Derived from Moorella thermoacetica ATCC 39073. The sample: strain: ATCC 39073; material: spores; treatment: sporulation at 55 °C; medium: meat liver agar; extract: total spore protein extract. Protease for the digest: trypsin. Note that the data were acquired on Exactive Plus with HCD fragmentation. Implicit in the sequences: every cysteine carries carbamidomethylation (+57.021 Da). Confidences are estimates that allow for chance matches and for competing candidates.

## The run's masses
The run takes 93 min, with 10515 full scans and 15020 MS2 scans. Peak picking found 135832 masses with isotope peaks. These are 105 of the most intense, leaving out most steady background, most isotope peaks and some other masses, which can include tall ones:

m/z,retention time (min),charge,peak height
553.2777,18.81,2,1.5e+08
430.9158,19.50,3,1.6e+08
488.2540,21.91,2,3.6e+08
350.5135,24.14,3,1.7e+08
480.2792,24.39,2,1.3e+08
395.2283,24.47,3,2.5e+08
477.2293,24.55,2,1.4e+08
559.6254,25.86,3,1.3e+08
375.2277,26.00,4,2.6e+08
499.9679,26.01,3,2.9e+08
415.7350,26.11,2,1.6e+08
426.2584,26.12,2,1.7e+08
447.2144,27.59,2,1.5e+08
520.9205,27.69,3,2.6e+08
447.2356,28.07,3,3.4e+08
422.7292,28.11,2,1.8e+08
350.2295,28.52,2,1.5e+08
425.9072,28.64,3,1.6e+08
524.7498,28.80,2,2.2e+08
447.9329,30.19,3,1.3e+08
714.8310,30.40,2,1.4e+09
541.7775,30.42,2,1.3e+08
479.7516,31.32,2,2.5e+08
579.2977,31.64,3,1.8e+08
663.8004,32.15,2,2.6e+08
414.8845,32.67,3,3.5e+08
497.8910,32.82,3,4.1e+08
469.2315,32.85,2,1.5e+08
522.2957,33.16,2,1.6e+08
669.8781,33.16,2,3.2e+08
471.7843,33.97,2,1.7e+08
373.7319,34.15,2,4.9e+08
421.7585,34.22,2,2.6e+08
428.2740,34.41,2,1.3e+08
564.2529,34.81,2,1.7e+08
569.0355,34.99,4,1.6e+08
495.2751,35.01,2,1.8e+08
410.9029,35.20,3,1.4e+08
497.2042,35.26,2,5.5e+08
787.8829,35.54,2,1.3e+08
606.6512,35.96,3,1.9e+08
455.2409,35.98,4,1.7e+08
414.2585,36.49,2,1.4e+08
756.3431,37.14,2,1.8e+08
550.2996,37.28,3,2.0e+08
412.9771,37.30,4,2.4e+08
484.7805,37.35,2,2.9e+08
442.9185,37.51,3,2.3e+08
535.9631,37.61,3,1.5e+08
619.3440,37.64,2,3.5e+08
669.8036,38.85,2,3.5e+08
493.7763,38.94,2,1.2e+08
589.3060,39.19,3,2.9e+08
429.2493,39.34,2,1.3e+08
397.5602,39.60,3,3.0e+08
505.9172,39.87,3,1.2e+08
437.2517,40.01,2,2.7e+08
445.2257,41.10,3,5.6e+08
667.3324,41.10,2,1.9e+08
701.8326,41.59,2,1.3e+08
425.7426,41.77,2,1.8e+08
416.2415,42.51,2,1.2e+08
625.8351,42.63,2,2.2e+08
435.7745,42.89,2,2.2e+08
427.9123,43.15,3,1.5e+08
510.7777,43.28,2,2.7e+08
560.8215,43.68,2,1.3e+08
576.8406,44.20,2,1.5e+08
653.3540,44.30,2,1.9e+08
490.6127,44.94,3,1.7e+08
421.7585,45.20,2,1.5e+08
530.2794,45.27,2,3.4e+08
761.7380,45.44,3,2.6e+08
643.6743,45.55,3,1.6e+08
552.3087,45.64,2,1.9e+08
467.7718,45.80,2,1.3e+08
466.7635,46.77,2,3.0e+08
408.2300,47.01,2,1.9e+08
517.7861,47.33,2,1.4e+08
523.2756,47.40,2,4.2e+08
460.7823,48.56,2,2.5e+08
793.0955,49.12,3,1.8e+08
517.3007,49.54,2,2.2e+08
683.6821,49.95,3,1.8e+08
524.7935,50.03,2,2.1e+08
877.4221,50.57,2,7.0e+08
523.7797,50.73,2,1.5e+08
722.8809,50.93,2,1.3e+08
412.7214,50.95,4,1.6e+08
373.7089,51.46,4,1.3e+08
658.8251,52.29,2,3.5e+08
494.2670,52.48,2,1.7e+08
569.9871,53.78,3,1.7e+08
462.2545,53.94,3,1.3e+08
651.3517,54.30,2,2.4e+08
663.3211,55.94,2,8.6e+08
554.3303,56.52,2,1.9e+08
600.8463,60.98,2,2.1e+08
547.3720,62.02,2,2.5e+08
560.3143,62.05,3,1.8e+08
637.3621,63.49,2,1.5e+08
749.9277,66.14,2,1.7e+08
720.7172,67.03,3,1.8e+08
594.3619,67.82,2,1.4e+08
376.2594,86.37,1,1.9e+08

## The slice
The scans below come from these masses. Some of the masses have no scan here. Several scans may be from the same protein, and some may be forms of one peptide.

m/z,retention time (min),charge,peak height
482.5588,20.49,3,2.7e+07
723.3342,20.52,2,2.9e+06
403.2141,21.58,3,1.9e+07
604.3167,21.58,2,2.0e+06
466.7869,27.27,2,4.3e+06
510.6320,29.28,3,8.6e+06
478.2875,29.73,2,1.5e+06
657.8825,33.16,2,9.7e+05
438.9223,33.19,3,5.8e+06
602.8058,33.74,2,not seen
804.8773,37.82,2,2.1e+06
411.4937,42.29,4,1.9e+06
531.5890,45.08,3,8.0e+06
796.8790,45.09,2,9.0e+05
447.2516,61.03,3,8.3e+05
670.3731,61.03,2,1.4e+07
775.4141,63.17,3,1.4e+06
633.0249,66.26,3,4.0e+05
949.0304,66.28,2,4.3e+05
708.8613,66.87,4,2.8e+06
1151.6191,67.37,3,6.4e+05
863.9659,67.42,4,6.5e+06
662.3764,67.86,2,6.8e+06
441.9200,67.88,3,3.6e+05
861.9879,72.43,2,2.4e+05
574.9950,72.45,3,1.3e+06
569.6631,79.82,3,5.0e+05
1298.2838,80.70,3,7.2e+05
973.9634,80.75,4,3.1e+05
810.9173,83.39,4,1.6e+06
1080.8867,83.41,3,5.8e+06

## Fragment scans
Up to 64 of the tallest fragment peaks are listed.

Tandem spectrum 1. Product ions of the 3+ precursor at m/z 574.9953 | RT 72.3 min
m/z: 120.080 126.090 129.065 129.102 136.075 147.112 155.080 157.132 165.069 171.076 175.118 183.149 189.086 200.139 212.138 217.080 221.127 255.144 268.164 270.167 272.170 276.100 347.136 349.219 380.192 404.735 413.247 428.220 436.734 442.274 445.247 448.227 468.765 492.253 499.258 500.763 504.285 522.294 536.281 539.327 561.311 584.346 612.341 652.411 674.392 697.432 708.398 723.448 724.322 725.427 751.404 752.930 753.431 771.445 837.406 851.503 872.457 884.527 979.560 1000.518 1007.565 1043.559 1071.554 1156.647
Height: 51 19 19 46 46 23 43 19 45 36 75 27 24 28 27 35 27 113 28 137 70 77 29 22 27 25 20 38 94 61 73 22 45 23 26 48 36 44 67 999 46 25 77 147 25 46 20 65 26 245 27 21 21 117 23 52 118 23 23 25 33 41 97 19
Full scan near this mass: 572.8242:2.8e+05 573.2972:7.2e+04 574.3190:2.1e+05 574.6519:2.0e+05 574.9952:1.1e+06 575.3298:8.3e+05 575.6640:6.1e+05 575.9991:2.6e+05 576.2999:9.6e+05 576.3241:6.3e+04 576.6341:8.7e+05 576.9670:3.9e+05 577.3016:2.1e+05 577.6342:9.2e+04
Interpretation: NLRDLIM(+15.99)QAIPGIPR (very high)
Protein: Probable 6-oxopurine nucleoside phosphorylase (Moth_0705, Q2RKL6)
Annotation: 539.327 [y5] | 725.427 [b6] | 652.411 [y6] | 270.167 [y5^2] | 872.457 [b7] | 255.144 [y2-NH3] | 1071.554 [b9] | 436.734 [b7^2] | 612.341 [b5] | 276.100 [internal-M(+15.99)Q] | 175.118 [y1] | 272.170 [y2] | 536.281 [b9^2] | 723.448 [y7] | 442.274 [y4] | 851.503 [y8] | 500.763 [b8^2] | 697.432 [a6] | 155.080 [internal-PG] | 1043.559 [a9] | 428.220 [b7-NH3^2] | 347.136 [internal-M(+15.99)QA] | 200.139 [a2] | 268.164 [internal-IPG] | 499.258 [b4] | 1000.518 [b8] | 584.346 [a5] | 492.253 [b8-NH3^2] | 708.398 [b6-NH3]

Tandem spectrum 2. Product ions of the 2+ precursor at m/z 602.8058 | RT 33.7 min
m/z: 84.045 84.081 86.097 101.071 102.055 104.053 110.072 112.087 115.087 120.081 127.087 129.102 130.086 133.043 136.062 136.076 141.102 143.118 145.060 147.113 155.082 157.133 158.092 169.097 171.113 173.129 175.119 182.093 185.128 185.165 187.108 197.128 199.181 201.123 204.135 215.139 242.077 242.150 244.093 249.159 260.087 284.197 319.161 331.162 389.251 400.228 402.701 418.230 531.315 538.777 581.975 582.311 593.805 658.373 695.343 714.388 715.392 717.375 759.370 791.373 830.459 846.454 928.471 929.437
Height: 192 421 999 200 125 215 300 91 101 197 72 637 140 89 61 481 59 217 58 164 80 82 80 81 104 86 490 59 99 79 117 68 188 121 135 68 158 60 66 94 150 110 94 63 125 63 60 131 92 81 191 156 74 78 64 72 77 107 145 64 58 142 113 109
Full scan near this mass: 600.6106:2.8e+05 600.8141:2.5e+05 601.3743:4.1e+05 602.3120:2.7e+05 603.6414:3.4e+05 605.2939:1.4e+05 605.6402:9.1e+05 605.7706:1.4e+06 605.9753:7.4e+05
Interpretation: unassigned

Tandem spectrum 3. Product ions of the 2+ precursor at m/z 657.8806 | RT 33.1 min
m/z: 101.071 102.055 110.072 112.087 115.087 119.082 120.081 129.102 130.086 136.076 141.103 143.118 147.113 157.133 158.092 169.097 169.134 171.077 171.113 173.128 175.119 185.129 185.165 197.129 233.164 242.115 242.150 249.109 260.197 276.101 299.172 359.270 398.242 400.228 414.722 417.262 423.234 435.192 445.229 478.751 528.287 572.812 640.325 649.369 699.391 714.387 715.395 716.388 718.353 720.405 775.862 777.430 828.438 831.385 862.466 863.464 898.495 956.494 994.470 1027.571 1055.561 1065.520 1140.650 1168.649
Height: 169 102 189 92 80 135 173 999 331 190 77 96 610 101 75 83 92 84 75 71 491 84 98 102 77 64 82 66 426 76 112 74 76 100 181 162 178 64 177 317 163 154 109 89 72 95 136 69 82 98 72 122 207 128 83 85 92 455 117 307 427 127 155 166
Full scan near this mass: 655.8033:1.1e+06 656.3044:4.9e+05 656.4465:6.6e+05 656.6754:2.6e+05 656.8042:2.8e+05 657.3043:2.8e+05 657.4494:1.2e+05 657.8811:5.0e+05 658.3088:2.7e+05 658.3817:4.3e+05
Interpretation: LFRPANEQVIK (very high)
Protein: Large ribosomal subunit protein bL20 (rplT, Q2RHN2)
Annotation: 129.102 [y1-H2O] | 147.113 [y1] | 956.494 [b8] | 1055.561 [b9] | 260.197 [y2] | 130.086 [y1-NH3] | 478.751 [b8^2] | 1027.571 [a9] | 828.438 [b7] | 414.722 [b7^2] | 120.081 [imm F] | 101.071 [imm Q] | 1168.649 [b10] | 528.287 [b9^2] | 417.262 [b3] | 1140.650 [a10] | 102.055 [imm E] | 112.087 [imm R-NH3] | 898.495 [y8] | 649.369 [prec-NH3^2] | 233.164 [a2] | 699.391 [b6]

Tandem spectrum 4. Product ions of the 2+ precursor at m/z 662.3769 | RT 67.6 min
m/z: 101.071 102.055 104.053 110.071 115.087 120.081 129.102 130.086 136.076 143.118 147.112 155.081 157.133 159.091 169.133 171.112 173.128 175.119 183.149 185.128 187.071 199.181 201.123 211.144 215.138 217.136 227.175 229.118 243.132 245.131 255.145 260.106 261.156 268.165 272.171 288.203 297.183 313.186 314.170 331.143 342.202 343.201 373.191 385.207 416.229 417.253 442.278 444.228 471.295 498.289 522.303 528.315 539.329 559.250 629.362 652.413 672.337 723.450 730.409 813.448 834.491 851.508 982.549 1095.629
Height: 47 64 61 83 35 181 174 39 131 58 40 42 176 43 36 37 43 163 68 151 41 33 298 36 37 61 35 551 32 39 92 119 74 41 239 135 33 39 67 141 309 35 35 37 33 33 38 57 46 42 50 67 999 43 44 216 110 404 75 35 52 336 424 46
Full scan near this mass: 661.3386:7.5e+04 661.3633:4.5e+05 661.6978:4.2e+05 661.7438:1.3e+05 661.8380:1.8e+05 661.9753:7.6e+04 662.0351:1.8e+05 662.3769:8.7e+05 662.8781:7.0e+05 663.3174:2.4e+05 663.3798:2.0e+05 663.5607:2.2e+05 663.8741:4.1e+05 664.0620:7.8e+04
Relative to scan 1, the neutral mass is about 399.22 Da lighter. The peaks in common include that scan's y1, y2, y4, y5, y6, y7 and y8. Shifted by that mass: scan 1's b9 to 672.337 (b6 here).
Interpretation: DLIMQAIPGIPR (very high)
Protein: Probable 6-oxopurine nucleoside phosphorylase (Moth_0705, Q2RKL6)
Annotation: 539.329 [y5] | 229.118 [b2] | 982.549 [y9] | 723.450 [y7] | 851.508 [y8] | 342.202 [b3] | 201.123 [a2] | 272.171 [y2] | 652.413 [y6] | 157.133 [internal-AI-CO] | 175.119 [y1] | 185.128 [internal-AI] | 331.143 [internal-MQA] | 260.106 [internal-MQ] | 672.337 [b6] | 255.145 [y2-NH3] | 183.149 [internal-IP-CO] | 217.136 [internal-IM-CO] | 104.053 [imm M] | 143.118 [internal-GI-CO] | 444.228 [internal-IMQA] | 522.303 [y5-NH3] | 101.071 [imm Q] | 1095.629 [y10] | 155.081 [internal-PG] | 268.165 [internal-IPG] | 245.131 [internal-IM] | 313.186 [internal-QAI] | 442.278 [y4] | 171.112 [internal-GI] | 211.144 [internal-IP] | 373.191 [internal-IMQ] | 227.175 [internal-LI] | 199.181 [internal-LI-CO]

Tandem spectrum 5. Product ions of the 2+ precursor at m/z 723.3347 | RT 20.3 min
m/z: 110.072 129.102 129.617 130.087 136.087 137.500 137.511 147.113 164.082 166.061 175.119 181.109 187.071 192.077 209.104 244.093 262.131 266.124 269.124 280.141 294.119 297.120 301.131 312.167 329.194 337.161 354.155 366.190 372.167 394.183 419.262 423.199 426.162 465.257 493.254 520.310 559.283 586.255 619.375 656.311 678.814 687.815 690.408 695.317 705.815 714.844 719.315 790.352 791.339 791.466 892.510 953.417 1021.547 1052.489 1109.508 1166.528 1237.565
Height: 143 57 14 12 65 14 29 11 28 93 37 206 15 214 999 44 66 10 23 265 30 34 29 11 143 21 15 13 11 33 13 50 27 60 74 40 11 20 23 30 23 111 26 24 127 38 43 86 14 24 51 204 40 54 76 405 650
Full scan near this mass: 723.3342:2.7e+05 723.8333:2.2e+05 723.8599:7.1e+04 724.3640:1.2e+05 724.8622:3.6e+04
Interpretation: AHAGGVYACTEGPR (very high)
Protein: Probable 6-oxopurine nucleoside phosphorylase (Moth_0705, Q2RKL6)
Annotation: 209.104 [b2] | 1237.565 [y12] | 1166.528 [y11] | 280.141 [b3] | 181.109 [a2] | 953.417 [y8] | 329.194 [y3] | 110.072 [imm H] | 687.815 [y13^2] | 790.352 [y7] | 1109.508 [y10] | 493.254 [b6] | 262.131 [b3-H2O] | 465.257 [a6] | 1052.489 [y9] | 719.315 [y6] | 175.119 [y1] | 394.183 [b5] | 656.311 [b7] | 678.814 [y13-H2O^2] | 337.161 [b4] | 187.071 [internal-EG] | 366.190 [a5] | 559.283 [y5] | 312.167 [y3-NH3] | 266.124 [internal-HAG]

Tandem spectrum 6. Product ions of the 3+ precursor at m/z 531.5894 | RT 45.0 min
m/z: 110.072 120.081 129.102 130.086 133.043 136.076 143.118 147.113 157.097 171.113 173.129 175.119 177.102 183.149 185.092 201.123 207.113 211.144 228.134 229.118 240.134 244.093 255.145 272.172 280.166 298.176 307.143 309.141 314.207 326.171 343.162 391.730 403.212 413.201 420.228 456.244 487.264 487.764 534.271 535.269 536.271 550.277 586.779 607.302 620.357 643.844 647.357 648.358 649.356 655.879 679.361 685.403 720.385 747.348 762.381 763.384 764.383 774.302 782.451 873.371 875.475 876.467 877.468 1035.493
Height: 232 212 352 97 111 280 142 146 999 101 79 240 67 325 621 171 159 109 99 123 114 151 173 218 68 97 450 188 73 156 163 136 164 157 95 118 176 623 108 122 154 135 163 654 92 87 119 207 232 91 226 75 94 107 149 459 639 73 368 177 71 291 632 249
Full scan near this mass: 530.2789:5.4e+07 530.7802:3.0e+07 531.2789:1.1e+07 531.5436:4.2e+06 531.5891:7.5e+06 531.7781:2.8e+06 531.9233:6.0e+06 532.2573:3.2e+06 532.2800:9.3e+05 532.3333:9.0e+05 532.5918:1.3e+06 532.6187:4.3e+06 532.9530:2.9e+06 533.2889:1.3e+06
Interpretation: VGTYHGEEIGFMPR (very high)
Protein: Probable 6-oxopurine nucleoside phosphorylase (Moth_0705, Q2RKL6)
Annotation: 157.097 [b2] | 607.302 [y5] | 129.102 [a2] | 136.076 [imm Y] | 1035.493 [y9] | 175.119 [y1] | 110.072 [imm H] | 272.172 [y2] | 120.081 [imm F] | 873.371 [b8] | 255.145 [y2-NH3] | 403.212 [y3] | 586.779 [y10^2] | 550.277 [y4] | 240.134 [b3-H2O] | 747.348 [y13^2] | 720.385 [y6]
Apparently also in the isolation window: SPLDINICK, charge 2, m/z 530.28; its peaks: 147.113 [y1] | 185.092 [b2] | 298.176 [b3] | 307.143 [y2] | 413.201 [b4] | 420.228 [y3] | 534.271 [y4] | 647.357 [y5] | 762.381 [y6]

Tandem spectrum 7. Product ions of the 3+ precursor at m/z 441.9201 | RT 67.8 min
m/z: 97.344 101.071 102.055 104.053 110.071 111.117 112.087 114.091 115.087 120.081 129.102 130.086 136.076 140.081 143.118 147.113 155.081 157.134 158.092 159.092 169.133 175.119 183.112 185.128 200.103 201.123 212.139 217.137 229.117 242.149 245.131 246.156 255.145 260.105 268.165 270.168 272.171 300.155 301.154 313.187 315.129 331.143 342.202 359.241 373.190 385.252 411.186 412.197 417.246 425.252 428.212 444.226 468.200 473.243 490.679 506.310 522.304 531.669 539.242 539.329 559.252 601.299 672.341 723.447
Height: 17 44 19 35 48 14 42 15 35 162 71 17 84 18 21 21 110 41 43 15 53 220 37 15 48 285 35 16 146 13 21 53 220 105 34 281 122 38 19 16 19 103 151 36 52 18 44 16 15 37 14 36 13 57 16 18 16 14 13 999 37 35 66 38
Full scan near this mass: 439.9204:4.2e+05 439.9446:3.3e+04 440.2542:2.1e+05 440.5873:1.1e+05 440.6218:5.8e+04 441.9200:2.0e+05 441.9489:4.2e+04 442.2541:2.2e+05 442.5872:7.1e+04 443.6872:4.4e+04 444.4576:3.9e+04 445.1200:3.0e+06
Same neutral mass as scan 4, at another charge and at about the same time. The peaks in common include that scan's b2, b3, b6, y1, y2, y5 and y7.
Interpretation: DLIMQAIPGIPR (very high)
Protein: Probable 6-oxopurine nucleoside phosphorylase (Moth_0705, Q2RKL6)
Annotation: 539.329 [y5] | 201.123 [a2] | 270.168 [y5^2] | 255.145 [y2-NH3] | 175.119 [y1] | 342.202 [b3] | 229.117 [b2] | 272.171 [y2] | 155.081 [internal-PG] | 260.105 [internal-MQ] | 331.143 [internal-MQA] | 672.341 [b6] | 473.243 [b4] | 373.190 [internal-IMQ] | 200.103 [internal-QA] | 101.071 [imm Q] | 158.092 [y1-NH3] | 112.087 [imm R-NH3] | 157.134 [internal-AI-CO] | 723.447 [y7] | 425.252 [y4-NH3] | 444.226 [internal-IMQA] | 104.053 [imm M] | 601.299 [b5] | 268.165 [internal-IPG] | 245.131 [internal-IM] | 385.252 [y3] | 522.304 [y5-NH3] | 217.137 [internal-IM-CO] | 313.187 [internal-QAI] | 185.128 [internal-AI]

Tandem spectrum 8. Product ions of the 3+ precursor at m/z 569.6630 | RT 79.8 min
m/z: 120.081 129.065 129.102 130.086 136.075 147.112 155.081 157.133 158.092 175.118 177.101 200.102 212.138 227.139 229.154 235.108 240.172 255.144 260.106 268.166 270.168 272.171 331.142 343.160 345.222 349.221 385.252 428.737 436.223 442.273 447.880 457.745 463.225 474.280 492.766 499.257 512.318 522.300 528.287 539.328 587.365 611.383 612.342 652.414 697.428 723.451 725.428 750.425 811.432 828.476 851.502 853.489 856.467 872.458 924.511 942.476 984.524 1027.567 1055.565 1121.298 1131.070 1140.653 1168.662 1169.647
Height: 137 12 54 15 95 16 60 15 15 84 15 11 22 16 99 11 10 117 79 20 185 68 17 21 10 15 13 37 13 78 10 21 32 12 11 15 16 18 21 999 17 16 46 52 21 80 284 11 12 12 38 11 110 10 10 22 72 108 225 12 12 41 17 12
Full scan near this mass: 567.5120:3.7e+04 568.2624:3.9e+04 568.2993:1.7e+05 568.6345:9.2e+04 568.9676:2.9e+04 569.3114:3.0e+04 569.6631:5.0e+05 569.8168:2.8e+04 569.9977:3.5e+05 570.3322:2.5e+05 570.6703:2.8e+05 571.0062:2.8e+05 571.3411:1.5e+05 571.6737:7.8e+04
Against scan 1, the neutral mass is about 16.00 Da lighter. Recurring here: scan 1's y1, y2, y4, y5, y5^2, y6, y7 and y8. Moved by the same mass, divided by the ion's charge: that scan's b7 to 856.467, b7^2 to 428.737, b8 to 984.524, b8^2 to 492.766, b9 to 1055.565.
Interpretation: NLRDLIMQAIPGIPR (very high)
Protein: Probable 6-oxopurine nucleoside phosphorylase (Moth_0705, Q2RKL6)
Annotation: 539.328 [y5] | 725.428 [b6] | 1055.565 [b9] | 270.168 [y5^2] | 255.144 [y2-NH3] | 856.467 [b7] | 1027.567 [a9] | 175.118 [y1] | 723.451 [y7] | 260.106 [internal-MQ] | 442.273 [y4] | 984.524 [b8] | 272.171 [y2] | 155.081 [internal-PG] | 652.414 [y6] | 612.342 [b5] | 1140.653 [a10] | 851.502 [y8] | 428.737 [b7^2] | 697.428 [a6] | 528.287 [b9^2] | 268.166 [internal-IPG] | 522.300 [y5-NH3] | 331.142 [internal-MQA] | 1168.662 [b10] | 158.092 [y1-NH3] | 499.257 [b4] | 385.252 [y3] | 828.476 [a7] | 492.766 [b8^2] | 200.102 [internal-QA]
Apparently also in the isolation window: RIELVNFSYLWLR, charge 3, m/z 570.32; its peaks: 474.280 [y3] | 512.318 [b4] | 587.365 [y4] | 611.383 [b5] | 750.425 [y5]

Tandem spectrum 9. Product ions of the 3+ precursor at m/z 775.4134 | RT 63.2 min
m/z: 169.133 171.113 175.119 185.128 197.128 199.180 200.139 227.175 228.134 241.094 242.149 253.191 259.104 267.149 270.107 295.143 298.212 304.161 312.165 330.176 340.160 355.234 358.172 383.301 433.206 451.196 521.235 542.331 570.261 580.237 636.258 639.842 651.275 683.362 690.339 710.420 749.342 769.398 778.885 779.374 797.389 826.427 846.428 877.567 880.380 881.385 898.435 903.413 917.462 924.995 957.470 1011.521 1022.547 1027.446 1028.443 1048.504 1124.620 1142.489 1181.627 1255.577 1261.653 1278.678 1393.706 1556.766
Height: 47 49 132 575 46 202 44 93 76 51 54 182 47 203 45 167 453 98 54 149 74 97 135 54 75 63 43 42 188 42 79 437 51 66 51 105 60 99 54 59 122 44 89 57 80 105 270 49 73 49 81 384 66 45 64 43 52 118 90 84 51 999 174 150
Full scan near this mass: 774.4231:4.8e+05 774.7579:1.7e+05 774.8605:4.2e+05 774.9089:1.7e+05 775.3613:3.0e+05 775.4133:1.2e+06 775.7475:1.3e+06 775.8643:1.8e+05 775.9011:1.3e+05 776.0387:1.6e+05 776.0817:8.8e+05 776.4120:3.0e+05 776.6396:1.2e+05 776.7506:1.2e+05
Interpretation: IAIIGGSGVYDPGILTNIHEER (very high)
Protein: Probable 6-oxopurine nucleoside phosphorylase (Moth_0705, Q2RKL6)
Annotation: 1278.678 [y11] | 185.128 [b2] | 298.212 [b3] | 639.842 [y11^2] | 1011.521 [y8] | 898.435 [y7] | 199.180 [internal-II-CO] | 570.261 [y4] | 1393.706 [y12] | 1556.766 [y13] | 175.119 [y1] | 797.389 [y6] | 304.161 [y2] | 355.234 [internal-AIIG] | 227.175 [internal-II] | 1181.627 [y10] | 957.470 [y18^2] | 228.134 [internal-NI] | 433.206 [y3] | 779.374 [y6-H2O] | 778.885 [y13^2] | 1261.653 [y11-NH3] | 171.113 [internal-IG] | 259.104 [internal-GGSG] | 270.107 [internal-DPG] | 200.139 [internal-NI-CO]
Apparently also in the isolation window: FFLNFTQAESCGK, charge 2, m/z 774.86; its peaks: 295.143 [b2] | 451.196 [y4] | 580.237 [y5] | 651.275 [y6] | 880.380 [y8] | 1027.446 [y9]

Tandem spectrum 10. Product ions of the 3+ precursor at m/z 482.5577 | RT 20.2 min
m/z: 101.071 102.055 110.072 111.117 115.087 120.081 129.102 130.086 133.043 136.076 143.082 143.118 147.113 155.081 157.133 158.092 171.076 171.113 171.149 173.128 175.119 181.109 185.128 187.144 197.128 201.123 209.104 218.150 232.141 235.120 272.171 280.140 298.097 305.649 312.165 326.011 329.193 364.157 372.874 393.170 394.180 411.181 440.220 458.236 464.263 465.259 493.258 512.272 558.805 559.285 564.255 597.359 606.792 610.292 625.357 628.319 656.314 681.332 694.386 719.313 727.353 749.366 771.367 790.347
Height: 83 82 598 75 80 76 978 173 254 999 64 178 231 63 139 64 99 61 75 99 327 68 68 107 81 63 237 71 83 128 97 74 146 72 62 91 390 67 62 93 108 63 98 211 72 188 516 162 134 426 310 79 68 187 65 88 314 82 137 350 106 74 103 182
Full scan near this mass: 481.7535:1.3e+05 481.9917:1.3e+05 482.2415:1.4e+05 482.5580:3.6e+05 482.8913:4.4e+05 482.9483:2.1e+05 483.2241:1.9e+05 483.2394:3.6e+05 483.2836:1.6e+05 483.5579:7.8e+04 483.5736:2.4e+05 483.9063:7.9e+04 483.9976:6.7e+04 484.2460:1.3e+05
Same neutral mass as scan 5, in a different charge state and at about the same time. Recurring here: that scan's b3, b5, b7, y1, y3, y5, y6 and y7.
Interpretation: AHAGGVYACTEGPR (very high)
Protein: Probable 6-oxopurine nucleoside phosphorylase (Moth_0705, Q2RKL6)
Annotation: 136.076 [imm Y] | 110.072 [imm H] | 559.285 [y5] | 329.193 [y3] | 719.313 [y6] | 175.119 [y1] | 656.314 [b7] | 133.043 [imm C(cam)] | 209.104 [b2] | 458.236 [y4] | 790.347 [y7] | 394.180 [b5] | 727.353 [b8] | 440.220 [y4-H2O] | 272.171 [y2] | 628.319 [a7] | 102.055 [imm E] | 280.140 [b3] | 181.109 [a2] | 158.092 [y1-NH3] | 155.081 [internal-GP] | 312.165 [y3-NH3]

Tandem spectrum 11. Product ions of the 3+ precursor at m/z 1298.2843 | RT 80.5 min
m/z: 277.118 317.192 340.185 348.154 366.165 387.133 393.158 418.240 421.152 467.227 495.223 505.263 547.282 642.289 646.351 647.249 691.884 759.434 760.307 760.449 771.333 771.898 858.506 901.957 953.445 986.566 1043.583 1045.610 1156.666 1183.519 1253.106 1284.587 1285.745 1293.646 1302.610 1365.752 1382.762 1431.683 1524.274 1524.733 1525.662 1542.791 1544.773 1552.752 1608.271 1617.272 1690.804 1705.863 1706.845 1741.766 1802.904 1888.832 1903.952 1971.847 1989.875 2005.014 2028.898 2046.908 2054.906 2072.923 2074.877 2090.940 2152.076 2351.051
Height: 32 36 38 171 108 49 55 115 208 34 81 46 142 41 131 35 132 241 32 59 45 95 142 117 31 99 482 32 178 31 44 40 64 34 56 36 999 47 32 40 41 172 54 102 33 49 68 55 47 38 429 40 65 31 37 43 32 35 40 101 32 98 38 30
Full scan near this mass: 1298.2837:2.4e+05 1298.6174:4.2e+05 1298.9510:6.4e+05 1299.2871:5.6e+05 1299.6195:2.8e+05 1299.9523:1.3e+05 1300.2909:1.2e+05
Interpretation: TYTFFEGGETGVVHTDFTTPYCPELGQVLVETAAR (very high)
Protein: Probable 6-oxopurine nucleoside phosphorylase (Moth_0705, Q2RKL6)
Annotation: 1382.762 [y13] | 1043.583 [y10] | 1802.904 [y16] | 759.434 [y7] | 421.152 [internal-PYC] | 1156.666 [y11] | 1542.791 [y14] | 348.154 [b3-H2O] | 547.282 [y5] | 858.506 [y8] | 691.884 [y13^2] | 646.351 [y6] | 901.957 [y16^2] | 418.240 [y4] | 366.165 [b3] | 1552.752 [y29^2] | 2072.923 [b19-H2O] | 986.566 [y9] | 2090.940 [b19] | 771.898 [y14^2] | 495.223 [b4-H2O] | 1690.804 [y31^2] | 1903.952 [y17] | 1705.863 [y15] | 1617.272 [y30^2] | 387.133 [internal-CPE] | 771.333 [b6-H2O] | 1253.106 [y22^2] | 2005.014 [y18] | 642.289 [b5-H2O] | 1888.832 [b17] | 1741.766 [b16] | 2152.076 [y19] | 340.185 [internal-PEL] | 1989.875 [b18] | 317.192 [y3] | 647.249 [internal-PYCPE] | 1608.271 [y30-H2O^2] | 277.118 [internal-FE] | 2351.051 [b21]

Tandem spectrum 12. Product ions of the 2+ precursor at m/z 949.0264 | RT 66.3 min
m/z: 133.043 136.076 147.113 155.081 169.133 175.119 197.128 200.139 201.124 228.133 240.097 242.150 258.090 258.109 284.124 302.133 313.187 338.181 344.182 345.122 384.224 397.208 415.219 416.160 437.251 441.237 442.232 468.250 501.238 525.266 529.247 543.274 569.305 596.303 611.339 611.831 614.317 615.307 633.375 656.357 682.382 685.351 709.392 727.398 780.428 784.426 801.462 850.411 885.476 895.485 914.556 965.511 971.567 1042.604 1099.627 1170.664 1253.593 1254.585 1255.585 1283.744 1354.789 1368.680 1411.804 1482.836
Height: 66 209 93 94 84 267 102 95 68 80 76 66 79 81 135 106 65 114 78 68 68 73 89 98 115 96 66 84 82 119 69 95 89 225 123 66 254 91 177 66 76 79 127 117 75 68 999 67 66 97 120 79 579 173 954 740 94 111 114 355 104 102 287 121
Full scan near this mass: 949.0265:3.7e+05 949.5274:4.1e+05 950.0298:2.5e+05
Interpretation: ATELAGALAGAGLPAPVVYR (very high)
Protein: Shikimate dehydrogenase (NADP(+)) (aroE, Q2RI72)
Annotation: 801.462 [y7] | 1099.627 [y11] | 1170.664 [y12] | 971.567 [y9] | 1283.744 [y13] | 1411.804 [y15] | 175.119 [y1] | 614.317 [b7] | 596.303 [b7-H2O] | 136.076 [imm Y] | 633.375 [y5] | 1042.604 [y10] | 284.124 [b3-H2O] | 709.392 [b8-H2O] | 1482.836 [y16] | 525.266 [b6-H2O] | 727.398 [b8] | 437.251 [y3] | 338.181 [y2] | 302.133 [b3] | 1354.789 [y14] | 197.128 [internal-PV] | 543.274 [b6] | 155.081 [b2-H2O] | 415.219 [b4] | 169.133 [internal-PV-CO] | 468.250 [b5-H2O] | 965.511 [b12-H2O] | 344.182 [internal-TEL] | 780.428 [b9-H2O] | 397.208 [b4-H2O] | 242.150 [internal-LAG] | 313.187 [internal-LAGA]

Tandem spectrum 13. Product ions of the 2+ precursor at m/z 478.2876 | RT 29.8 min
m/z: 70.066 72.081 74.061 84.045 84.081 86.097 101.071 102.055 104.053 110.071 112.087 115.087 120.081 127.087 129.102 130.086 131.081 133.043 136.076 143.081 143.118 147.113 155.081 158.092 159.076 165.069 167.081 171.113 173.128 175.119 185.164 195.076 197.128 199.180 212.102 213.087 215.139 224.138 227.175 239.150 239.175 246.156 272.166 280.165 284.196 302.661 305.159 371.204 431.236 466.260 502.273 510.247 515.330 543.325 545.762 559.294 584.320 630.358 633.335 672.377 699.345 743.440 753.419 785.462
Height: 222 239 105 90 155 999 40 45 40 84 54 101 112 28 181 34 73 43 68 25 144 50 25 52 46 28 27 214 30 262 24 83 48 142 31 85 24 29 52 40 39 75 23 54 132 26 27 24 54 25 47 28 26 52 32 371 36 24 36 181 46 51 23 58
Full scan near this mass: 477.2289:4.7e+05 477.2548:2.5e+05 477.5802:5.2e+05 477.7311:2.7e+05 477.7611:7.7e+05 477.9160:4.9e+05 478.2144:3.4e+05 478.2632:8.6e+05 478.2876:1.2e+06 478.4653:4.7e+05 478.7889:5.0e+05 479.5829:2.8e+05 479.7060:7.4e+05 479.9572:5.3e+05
Interpretation: AVILGAGGAAR (very high)
Protein: Shikimate dehydrogenase (NADP(+)) (aroE, Q2RI72)
Annotation: 86.097 [imm L/I] | 559.294 [y7] | 175.119 [y1] | 72.081 [imm V] | 171.113 [b2] | 672.377 [y8] | 143.118 [a2] | 199.180 [internal-IL-CO] | 284.196 [b3] | 115.087 [internal-AA-CO] | 246.156 [y2] | 785.462 [y9] | 112.087 [imm R-NH3] | 431.236 [y5] | 227.175 [internal-IL] | 158.092 [y1-NH3] | 502.273 [y6] | 143.081 [internal-AA]
Apparently also in the isolation window: VRDYVFR, charge 2, m/z 477.76; its peaks: 371.204 [b3] | 584.320 [y4] | 633.335 [b5] | 699.345 [y5]

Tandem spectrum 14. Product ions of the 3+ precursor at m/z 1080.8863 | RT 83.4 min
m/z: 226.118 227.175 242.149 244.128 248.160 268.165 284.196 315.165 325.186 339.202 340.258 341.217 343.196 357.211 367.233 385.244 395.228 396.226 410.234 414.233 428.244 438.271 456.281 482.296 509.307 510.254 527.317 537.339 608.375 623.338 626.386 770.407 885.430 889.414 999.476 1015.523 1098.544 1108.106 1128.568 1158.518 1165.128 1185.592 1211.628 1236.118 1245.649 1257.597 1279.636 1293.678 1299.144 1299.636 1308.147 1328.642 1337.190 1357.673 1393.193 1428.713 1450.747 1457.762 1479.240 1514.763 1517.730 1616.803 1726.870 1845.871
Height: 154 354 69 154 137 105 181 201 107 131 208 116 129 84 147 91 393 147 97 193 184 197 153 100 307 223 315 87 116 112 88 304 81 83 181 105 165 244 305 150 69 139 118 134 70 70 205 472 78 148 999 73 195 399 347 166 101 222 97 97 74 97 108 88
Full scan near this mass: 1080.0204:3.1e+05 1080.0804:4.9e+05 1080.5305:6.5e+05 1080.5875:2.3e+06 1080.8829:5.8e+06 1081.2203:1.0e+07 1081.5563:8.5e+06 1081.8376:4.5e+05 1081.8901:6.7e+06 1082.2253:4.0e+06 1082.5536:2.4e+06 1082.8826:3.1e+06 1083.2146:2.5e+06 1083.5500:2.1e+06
Interpretation: VLATAAVGSTNPEFRPGDFVIVNDFLDFTK (very high)
Protein: Probable 6-oxopurine nucleoside phosphorylase (Moth_0705, Q2RKL6)
Annotation: 1308.147 [y23^2] | 1293.678 [y11-NH3] | 1357.673 [y24^2] | 395.228 [y3] | 1393.193 [y25^2] | 527.317 [b6] | 509.307 [b6-H2O] | 1128.568 [y19^2] | 770.407 [y6] | 510.254 [y4] | 1457.762 [y12] | 1279.636 [y22^2] | 315.165 [internal-ATAA] | 438.271 [b5-H2O] | 999.476 [y8] | 284.196 [b3] | 1428.713 [y26^2] | 1098.544 [y9] | 244.128 [internal-ATA] | 226.118 [internal-ATA-H2O] | 456.281 [b5] | 1299.636 [y23-NH3^2] | 367.233 [b4-H2O] | 1185.592 [y20^2] | 248.160 [y2] | 1236.118 [b24^2] | 343.196 [internal-TAAV] | 1211.628 [b13] | 608.375 [b7-H2O] | 623.338 [y5] | 1726.870 [y15] | 1015.523 [b20^2] | 1479.240 [y27^2] | 1514.763 [y28^2] | 385.244 [b4] | 626.386 [b7] | 357.211 [internal-LATA] | 885.430 [y7] | 1299.144 [y23-H2O^2] | 242.149 [internal-AAV]

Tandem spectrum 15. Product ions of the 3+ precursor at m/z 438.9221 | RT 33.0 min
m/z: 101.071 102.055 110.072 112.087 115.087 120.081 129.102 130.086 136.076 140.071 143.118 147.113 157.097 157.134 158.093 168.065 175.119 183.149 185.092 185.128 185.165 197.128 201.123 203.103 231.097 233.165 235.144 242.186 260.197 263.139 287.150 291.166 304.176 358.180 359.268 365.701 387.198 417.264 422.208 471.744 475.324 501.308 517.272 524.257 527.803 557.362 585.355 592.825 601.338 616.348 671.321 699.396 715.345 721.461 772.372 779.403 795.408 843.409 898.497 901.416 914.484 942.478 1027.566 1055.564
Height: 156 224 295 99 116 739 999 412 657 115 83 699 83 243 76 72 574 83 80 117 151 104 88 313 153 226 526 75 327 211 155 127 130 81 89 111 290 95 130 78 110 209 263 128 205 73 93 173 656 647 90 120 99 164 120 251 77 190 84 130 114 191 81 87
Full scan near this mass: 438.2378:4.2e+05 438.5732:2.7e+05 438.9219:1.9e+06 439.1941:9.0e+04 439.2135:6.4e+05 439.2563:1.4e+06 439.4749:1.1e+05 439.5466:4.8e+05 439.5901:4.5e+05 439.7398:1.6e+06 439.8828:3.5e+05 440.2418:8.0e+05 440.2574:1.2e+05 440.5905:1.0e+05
The same neutral mass as scan 3, at another charge and at about the same time. Recurring here: scan 3's b3, b6, b9, y1, y2 and y8.
Interpretation: LFRPANEQVIK (very high)
Protein: Large ribosomal subunit protein bL20 (rplT, Q2RHN2)
Annotation: 129.102 [y1-H2O] | 120.081 [imm F] | 147.113 [y1] | 601.338 [y10^2] | 130.086 [y1-NH3] | 260.197 [y2] | 233.165 [a2] | 102.055 [imm E] | 527.803 [y9^2] | 592.825 [y10-NH3^2] | 101.071 [imm Q] | 699.396 [b6] | 112.087 [imm R-NH3] | 417.264 [b3] | 585.355 [b5] | 359.268 [y3] | 1055.564 [b9] | 898.497 [y8] | 1027.566 [a9] | 242.186 [y2-H2O]
Apparently also in the isolation window: TEALETFHPDR, charge 3, m/z 439.21; its peaks: 175.119 [y1] | 231.097 [b2] | 387.198 [y3] | 524.257 [y4] | 772.372 [y6] | 901.416 [y7]

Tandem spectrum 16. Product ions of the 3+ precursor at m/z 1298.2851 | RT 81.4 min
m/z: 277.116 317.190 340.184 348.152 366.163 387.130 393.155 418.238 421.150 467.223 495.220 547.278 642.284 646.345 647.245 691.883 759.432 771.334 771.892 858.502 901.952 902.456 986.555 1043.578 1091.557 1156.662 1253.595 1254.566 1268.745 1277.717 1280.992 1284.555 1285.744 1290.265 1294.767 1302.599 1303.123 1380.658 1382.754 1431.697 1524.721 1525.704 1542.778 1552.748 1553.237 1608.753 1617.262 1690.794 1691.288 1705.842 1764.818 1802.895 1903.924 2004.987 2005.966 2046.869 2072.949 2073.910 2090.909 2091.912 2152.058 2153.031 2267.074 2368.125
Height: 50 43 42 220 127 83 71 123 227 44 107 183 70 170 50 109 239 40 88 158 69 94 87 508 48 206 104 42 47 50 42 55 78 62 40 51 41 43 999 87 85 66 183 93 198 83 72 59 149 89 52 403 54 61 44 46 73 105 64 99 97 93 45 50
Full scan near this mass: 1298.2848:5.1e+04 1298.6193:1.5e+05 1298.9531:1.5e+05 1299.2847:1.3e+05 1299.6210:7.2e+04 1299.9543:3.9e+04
The same precursor as scan 11. The peaks in common include scan 11's y16, y16^2, y17, y18, y19, y29^2, y30^2 and y31^2.
Interpretation: TYTFFEGGETGVVHTDFTTPYCPELGQVLVETAAR (very high)
Protein: Probable 6-oxopurine nucleoside phosphorylase (Moth_0705, Q2RKL6)
Annotation: 1382.754 [y13] | 1043.578 [y10] | 1802.895 [y16] | 759.432 [y7] | 421.150 [internal-PYC] | 348.152 [b3-H2O] | 1156.662 [y11] | 1553.237 [y29^2 iso1] | 547.278 [y5] | 1542.778 [y14] | 646.345 [y6] | 858.502 [y8] | 1691.288 [y31^2 iso1] | 366.163 [b3] | 418.238 [y4] | 691.883 [y13^2] | 495.220 [b4-H2O] | 2091.912 [b19 iso1] | 2152.058 [y19] | 902.456 [y16^2 iso1] | 1552.748 [y29^2] | 1705.842 [y15] | 771.892 [y14^2] | 986.555 [y9] | 1608.753 [y30-NH3^2] | 387.130 [internal-CPE] | 1617.262 [y30^2] | 642.284 [b5-H2O] | 901.952 [y16^2] | 2090.909 [b19] | 2004.987 [y18] | 1690.794 [y31^2] | 1903.924 [y17] | 2368.125 [y21] | 277.116 [internal-FE] | 647.245 [internal-PYCPE] | 2267.074 [y20] | 317.190 [y3] | 340.184 [internal-PEL] | 771.334 [b6-H2O]

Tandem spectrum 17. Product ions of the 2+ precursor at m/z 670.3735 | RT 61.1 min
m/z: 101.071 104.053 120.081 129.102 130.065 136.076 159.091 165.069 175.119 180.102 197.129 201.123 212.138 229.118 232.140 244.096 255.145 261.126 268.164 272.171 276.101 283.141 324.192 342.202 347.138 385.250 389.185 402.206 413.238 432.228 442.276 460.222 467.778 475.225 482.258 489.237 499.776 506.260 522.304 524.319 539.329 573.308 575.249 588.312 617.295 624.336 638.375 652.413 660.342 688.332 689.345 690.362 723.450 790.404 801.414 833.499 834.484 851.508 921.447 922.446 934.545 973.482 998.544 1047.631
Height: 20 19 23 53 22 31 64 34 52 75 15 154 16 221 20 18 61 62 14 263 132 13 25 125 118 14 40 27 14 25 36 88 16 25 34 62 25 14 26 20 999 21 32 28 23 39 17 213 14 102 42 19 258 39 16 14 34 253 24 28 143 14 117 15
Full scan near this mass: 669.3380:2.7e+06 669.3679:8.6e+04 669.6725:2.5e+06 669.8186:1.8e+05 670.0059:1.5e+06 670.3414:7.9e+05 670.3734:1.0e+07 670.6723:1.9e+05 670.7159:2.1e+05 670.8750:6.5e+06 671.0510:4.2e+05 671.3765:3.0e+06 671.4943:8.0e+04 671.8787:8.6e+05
Against scan 4, the neutral mass is about 15.99 Da heavier. Recurring here: scan 4's b3, y1, y2, y4, y5, y6, y7 and y8. Moved by the same mass: that scan's b6 to 688.332, y9 to 998.544.
Interpretation: DLIM(+15.99)QAIPGIPR (very high)
Protein: Probable 6-oxopurine nucleoside phosphorylase (Moth_0705, Q2RKL6)
Annotation: 539.329 [y5] | 272.171 [y2] | 723.450 [y7] | 851.508 [y8] | 229.118 [b2] | 652.413 [y6] | 201.123 [a2] | 934.545 [y9-CH4SO] | 276.101 [internal-M(+15.99)Q] | 342.202 [b3] | 347.138 [internal-M(+15.99)QA] | 998.544 [y9] | 688.332 [b6] | 460.222 [internal-IM(+15.99)QA] | 261.126 [internal-IM(+15.99)] | 489.237 [b4] | 255.145 [y2-NH3] | 175.119 [y1] | 389.185 [internal-IM(+15.99)Q] | 624.336 [b6-CH4SO] | 442.276 [y4] | 834.484 [y8-NH3] | 522.304 [y5-NH3] | 324.192 [b3-H2O] | 499.776 [y9^2] | 617.295 [b5] | 101.071 [imm Q] | 104.053 [imm M] | 638.375 [prec-CH4SO^2] | 467.778 [y9-CH4SO^2] | 801.414 [b7] | 1047.631 [y10-CH4SO] | 268.164 [internal-IPG]

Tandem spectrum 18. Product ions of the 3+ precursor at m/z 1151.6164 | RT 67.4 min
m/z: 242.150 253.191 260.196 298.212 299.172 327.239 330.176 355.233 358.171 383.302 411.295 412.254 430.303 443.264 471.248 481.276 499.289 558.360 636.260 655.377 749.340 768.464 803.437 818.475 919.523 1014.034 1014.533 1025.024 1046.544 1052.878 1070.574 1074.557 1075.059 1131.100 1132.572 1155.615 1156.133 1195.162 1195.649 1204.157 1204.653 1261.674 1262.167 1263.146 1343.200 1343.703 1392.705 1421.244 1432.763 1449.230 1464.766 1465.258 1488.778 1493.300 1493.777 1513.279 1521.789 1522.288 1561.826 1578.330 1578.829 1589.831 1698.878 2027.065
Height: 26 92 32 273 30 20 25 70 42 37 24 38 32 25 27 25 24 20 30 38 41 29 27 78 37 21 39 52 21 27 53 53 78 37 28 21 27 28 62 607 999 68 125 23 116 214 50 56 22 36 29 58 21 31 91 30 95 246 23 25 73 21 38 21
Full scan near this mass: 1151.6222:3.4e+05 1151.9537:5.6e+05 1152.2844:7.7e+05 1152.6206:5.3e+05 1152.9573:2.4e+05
Compared with scan 9, this peptide measures about 1128.61 Da heavier. The peaks in common include scan 9's b3. Moved by the same mass, divided by the ion's charge: that scan's y2 to 1432.763 (y13 here), y3 to 1561.826 (y14 here), y4 to 1698.878 (y15 here), y7 to 2027.065 (y18 here), y11^2 to 1204.157 (y22^2 here).
Interpretation: IAIIGGSGVYDPGILTNIHEERVETPYGAAVLK (very high)
Protein: Probable 6-oxopurine nucleoside phosphorylase (Moth_0705, Q2RKL6)
Annotation: 1204.653 [y22^2 iso1] | 1204.157 [y22^2] | 298.212 [b3] | 1522.288 [y29^2 iso1] | 1343.703 [y24^2 iso1] | 1262.167 [y23^2 iso1] | 1343.200 [y24^2] | 1521.789 [y29^2] | 818.475 [y8] | 1578.829 [y30^2 iso1] | 355.233 [internal-AIIG] | 1261.674 [y23^2] | 1195.649 [y22-NH3^2] | 1465.258 [y27^2 iso1] | 1421.244 [y26^2] | 1070.574 [y19^2] | 1392.705 [y25^2] | 1014.533 [y18^2 iso1] | 1698.878 [y15] | 919.523 [y9] | 383.302 [a4] | 430.303 [y4] | 260.196 [y2] | 299.172 [internal-GAAV] | 1513.279 [y29-NH3^2] | 1464.766 [y27^2] | 768.464 [b9] | 1195.162 [y22-H2O^2] | 242.150 [internal-AAV] | 1578.330 [y30^2] | 411.295 [b4] | 1561.826 [y14] | 1432.763 [y13] | 1155.615 [y21^2] | 1046.544 [b11] | 2027.065 [y18] | 1014.034 [y18^2] | 558.360 [y6]

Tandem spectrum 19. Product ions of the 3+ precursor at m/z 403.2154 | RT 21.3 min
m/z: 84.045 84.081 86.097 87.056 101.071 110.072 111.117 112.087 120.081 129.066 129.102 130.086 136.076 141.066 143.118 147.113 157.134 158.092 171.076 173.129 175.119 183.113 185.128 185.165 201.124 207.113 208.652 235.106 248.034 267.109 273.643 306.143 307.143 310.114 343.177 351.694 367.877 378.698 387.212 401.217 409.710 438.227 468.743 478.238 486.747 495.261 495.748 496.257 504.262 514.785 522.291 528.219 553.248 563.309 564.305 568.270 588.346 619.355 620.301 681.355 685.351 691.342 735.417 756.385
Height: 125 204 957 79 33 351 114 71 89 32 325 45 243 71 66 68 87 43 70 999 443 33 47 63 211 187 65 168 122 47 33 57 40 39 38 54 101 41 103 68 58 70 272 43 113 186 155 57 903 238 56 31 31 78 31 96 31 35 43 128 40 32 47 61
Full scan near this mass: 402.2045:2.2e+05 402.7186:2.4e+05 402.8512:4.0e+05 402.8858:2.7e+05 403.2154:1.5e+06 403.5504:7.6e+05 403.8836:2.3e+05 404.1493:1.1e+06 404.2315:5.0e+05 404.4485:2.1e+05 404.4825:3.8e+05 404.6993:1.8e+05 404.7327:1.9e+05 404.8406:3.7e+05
Interpretation: SLAYAYAHRR (very high)
Protein: Large ribosomal subunit protein bL20 (rplT, Q2RHN2)
Annotation: 173.129 [a2] | 86.097 [imm L/I] | 504.262 [y8^2] | 175.119 [y1] | 110.072 [imm H] | 468.743 [y7^2] | 136.076 [imm Y] | 201.124 [b2] | 207.113 [internal-AY-CO] | 235.106 [internal-AY] | 495.748 [y8-NH3^2] | 387.212 [y6^2] | 157.134 [internal-LA-CO] | 112.087 [imm R-NH3] | 756.385 [y6-NH3] | 306.143 [internal-AYA] | 522.291 [y4-NH3] | 351.694 [y5^2] | 185.128 [internal-LA] | 158.092 [y1-NH3] | 378.698 [y6-NH3^2] | 685.351 [y5-NH3] | 343.177 [y5-NH3^2] | 183.113 [b2-H2O]

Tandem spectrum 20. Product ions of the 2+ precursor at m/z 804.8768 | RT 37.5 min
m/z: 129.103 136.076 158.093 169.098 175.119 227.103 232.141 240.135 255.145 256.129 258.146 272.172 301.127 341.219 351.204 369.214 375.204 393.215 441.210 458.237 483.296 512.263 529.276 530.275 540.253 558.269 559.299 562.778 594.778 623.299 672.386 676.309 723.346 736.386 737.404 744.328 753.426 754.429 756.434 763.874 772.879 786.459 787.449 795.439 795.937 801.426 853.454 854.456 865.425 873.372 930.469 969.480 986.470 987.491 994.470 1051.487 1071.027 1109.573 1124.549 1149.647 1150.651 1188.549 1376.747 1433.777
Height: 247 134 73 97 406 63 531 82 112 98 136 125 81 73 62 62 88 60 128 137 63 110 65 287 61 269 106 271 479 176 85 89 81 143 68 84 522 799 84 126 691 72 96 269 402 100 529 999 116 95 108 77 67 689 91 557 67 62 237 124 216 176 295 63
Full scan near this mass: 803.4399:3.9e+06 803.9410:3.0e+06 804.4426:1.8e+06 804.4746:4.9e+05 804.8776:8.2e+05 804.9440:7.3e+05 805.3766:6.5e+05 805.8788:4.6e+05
Compared with scan 6, the neutral mass is about 15.99 Da heavier. Shared peaks include scan 6's b8, y1 and y2. Moved by the same mass, divided by the ion's charge: that scan's y5 to 623.299, y6 to 736.386, y9 to 1051.487, y10^2 to 594.778.
Interpretation: VGTYHGEEIGFM(+15.99)PR (very high)
Protein: Probable 6-oxopurine nucleoside phosphorylase (Moth_0705, Q2RKL6)
Annotation: 772.879 [prec-CH4SO^2] | 987.491 [y9-CH4SO] | 1051.487 [y9] | 594.778 [y10^2] | 175.119 [y1] | 530.275 [a5] | 562.778 [y10-CH4SO^2] | 558.269 [b5] | 129.103 [a2] | 1124.549 [y10-CH4SO] | 623.299 [y5] | 1188.549 [y10] | 736.386 [y6] | 258.146 [b3] | 136.076 [imm Y] | 272.172 [y2] | 865.425 [y7] | 255.145 [y2-NH3] | 930.469 [y8-CH4SO] | 559.299 [y5-CH4SO] | 801.426 [y7-CH4SO] | 873.372 [b8] | 994.470 [y8] | 676.309 [y11^2] | 672.386 [y6-CH4SO] | 744.328 [b7] | 240.135 [b3-H2O] | 158.093 [y1-NH3] | 986.470 [b9] | 540.253 [b5-H2O]
Apparently also in the isolation window: PASIIRDPNLAPEGR, charge 2, m/z 803.44; its peaks: 169.098 [b2] | 232.141 [y2] | 256.129 [b3] | 369.214 [b4] | 458.237 [y4] | 529.276 [y5] | 753.426 [b7] | 853.454 [y8]

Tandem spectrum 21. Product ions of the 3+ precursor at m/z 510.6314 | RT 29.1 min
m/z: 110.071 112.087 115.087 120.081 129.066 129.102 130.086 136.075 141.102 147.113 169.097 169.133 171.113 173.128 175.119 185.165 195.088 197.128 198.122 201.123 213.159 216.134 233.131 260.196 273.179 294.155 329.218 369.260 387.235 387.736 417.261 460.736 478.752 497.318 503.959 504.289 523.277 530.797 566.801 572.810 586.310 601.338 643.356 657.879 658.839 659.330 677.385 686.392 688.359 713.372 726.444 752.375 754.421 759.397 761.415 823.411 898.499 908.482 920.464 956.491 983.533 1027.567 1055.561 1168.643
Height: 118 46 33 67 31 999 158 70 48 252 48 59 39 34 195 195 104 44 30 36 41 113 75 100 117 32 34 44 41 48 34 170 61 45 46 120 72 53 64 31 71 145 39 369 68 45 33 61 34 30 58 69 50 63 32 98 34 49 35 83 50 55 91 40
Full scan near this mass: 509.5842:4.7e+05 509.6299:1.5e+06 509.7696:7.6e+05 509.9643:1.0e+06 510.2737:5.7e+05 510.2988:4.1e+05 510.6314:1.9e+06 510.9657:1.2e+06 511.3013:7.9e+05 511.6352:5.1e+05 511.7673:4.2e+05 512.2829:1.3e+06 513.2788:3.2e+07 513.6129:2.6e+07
Against scan 3, the neutral mass is about 215.13 Da heavier. Recurring here: that scan's y1, y2 and y8. Shifted by that mass, divided by the ion's charge: scan 3's b8^2 to 586.310 (b10^2 here).
Interpretation: SKLFRPANEQVIK (very high)
Protein: Large ribosomal subunit protein bL20 (rplT, Q2RHN2)
Annotation: 129.102 [y1-H2O] | 657.879 [y11^2] | 147.113 [y1] | 130.086 [y1-NH3] | 601.338 [y10^2] | 216.134 [b2] | 260.196 [y2] | 586.310 [b10^2] | 120.081 [imm F] | 112.087 [imm R-NH3] | 417.261 [internal-LFR] | 898.499 [y8] | 329.218 [b3] | 198.122 [b2-H2O]

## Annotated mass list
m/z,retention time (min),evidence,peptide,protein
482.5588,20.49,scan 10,AHAGGVYACTEGPR,Moth_0705
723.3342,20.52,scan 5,AHAGGVYACTEGPR,Moth_0705
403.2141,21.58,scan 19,SLAYAYAHRR,rplT
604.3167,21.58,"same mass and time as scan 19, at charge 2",SLAYAYAHRR,rplT
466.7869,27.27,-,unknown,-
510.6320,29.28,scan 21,SKLFRPANEQVIK,rplT
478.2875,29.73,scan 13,AVILGAGGAAR,aroE
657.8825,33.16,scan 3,LFRPANEQVIK,rplT
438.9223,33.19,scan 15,LFRPANEQVIK,rplT
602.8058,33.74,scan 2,unknown,-
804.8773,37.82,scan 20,VGTYHGEEIGFM(+15.99)PR,Moth_0705
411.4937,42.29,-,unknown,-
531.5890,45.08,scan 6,VGTYHGEEIGFMPR,Moth_0705
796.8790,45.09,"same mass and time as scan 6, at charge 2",VGTYHGEEIGFMPR,Moth_0705
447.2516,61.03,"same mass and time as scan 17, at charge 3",DLIM(+15.99)QAIPGIPR,Moth_0705
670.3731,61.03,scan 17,DLIM(+15.99)QAIPGIPR,Moth_0705
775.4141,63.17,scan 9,IAIIGGSGVYDPGILTNIHEER,Moth_0705
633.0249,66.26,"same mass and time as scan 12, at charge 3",ATELAGALAGAGLPAPVVYR,aroE
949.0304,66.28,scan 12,ATELAGALAGAGLPAPVVYR,aroE
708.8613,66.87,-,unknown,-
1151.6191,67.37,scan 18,IAIIGGSGVYDPGILTNIHEERVETPYGAAVLK,Moth_0705
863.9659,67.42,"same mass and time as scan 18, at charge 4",IAIIGGSGVYDPGILTNIHEERVETPYGAAVLK,Moth_0705
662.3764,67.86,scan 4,DLIMQAIPGIPR,Moth_0705
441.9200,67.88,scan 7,DLIMQAIPGIPR,Moth_0705
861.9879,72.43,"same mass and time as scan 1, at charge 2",NLRDLIM(+15.99)QAIPGIPR,Moth_0705
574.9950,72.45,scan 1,NLRDLIM(+15.99)QAIPGIPR,Moth_0705
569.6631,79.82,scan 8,NLRDLIMQAIPGIPR,Moth_0705
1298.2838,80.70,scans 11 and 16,TYTFFEGGETGVVHTDFTTPYCPELGQVLVETAAR,Moth_0705
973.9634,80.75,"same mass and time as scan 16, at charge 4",TYTFFEGGETGVVHTDFTTPYCPELGQVLVETAAR,Moth_0705
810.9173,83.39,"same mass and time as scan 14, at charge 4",VLATAAVGSTNPEFRPGDFVIVNDFLDFTK,Moth_0705
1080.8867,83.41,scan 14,VLATAAVGSTNPEFRPGDFVIVNDFLDFTK,Moth_0705

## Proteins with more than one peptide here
- Scans 1, 4, 5, 6, 7, 8, 9, 10, 11, 14, 16, 17, 18 and 20: 8 peptides of Probable 6-oxopurine nucleoside phosphorylase (Moth_0705, Q2RKL6). These scans cover residues 3-49, 78-107, 110-144, 149-162 and 231-245 of its 260 residues.
- Scans 3, 15, 19 and 21: 3 peptides of Large ribosomal subunit protein bL20 (rplT, Q2RHN2). These scans cover residues 29-51 of its 121 residues.
- Scans 12 and 13: 2 peptides of Shikimate dehydrogenase (NADP(+)) (aroE, Q2RI72). These scans cover residues 128-138 and 162-181 of its 295 residues.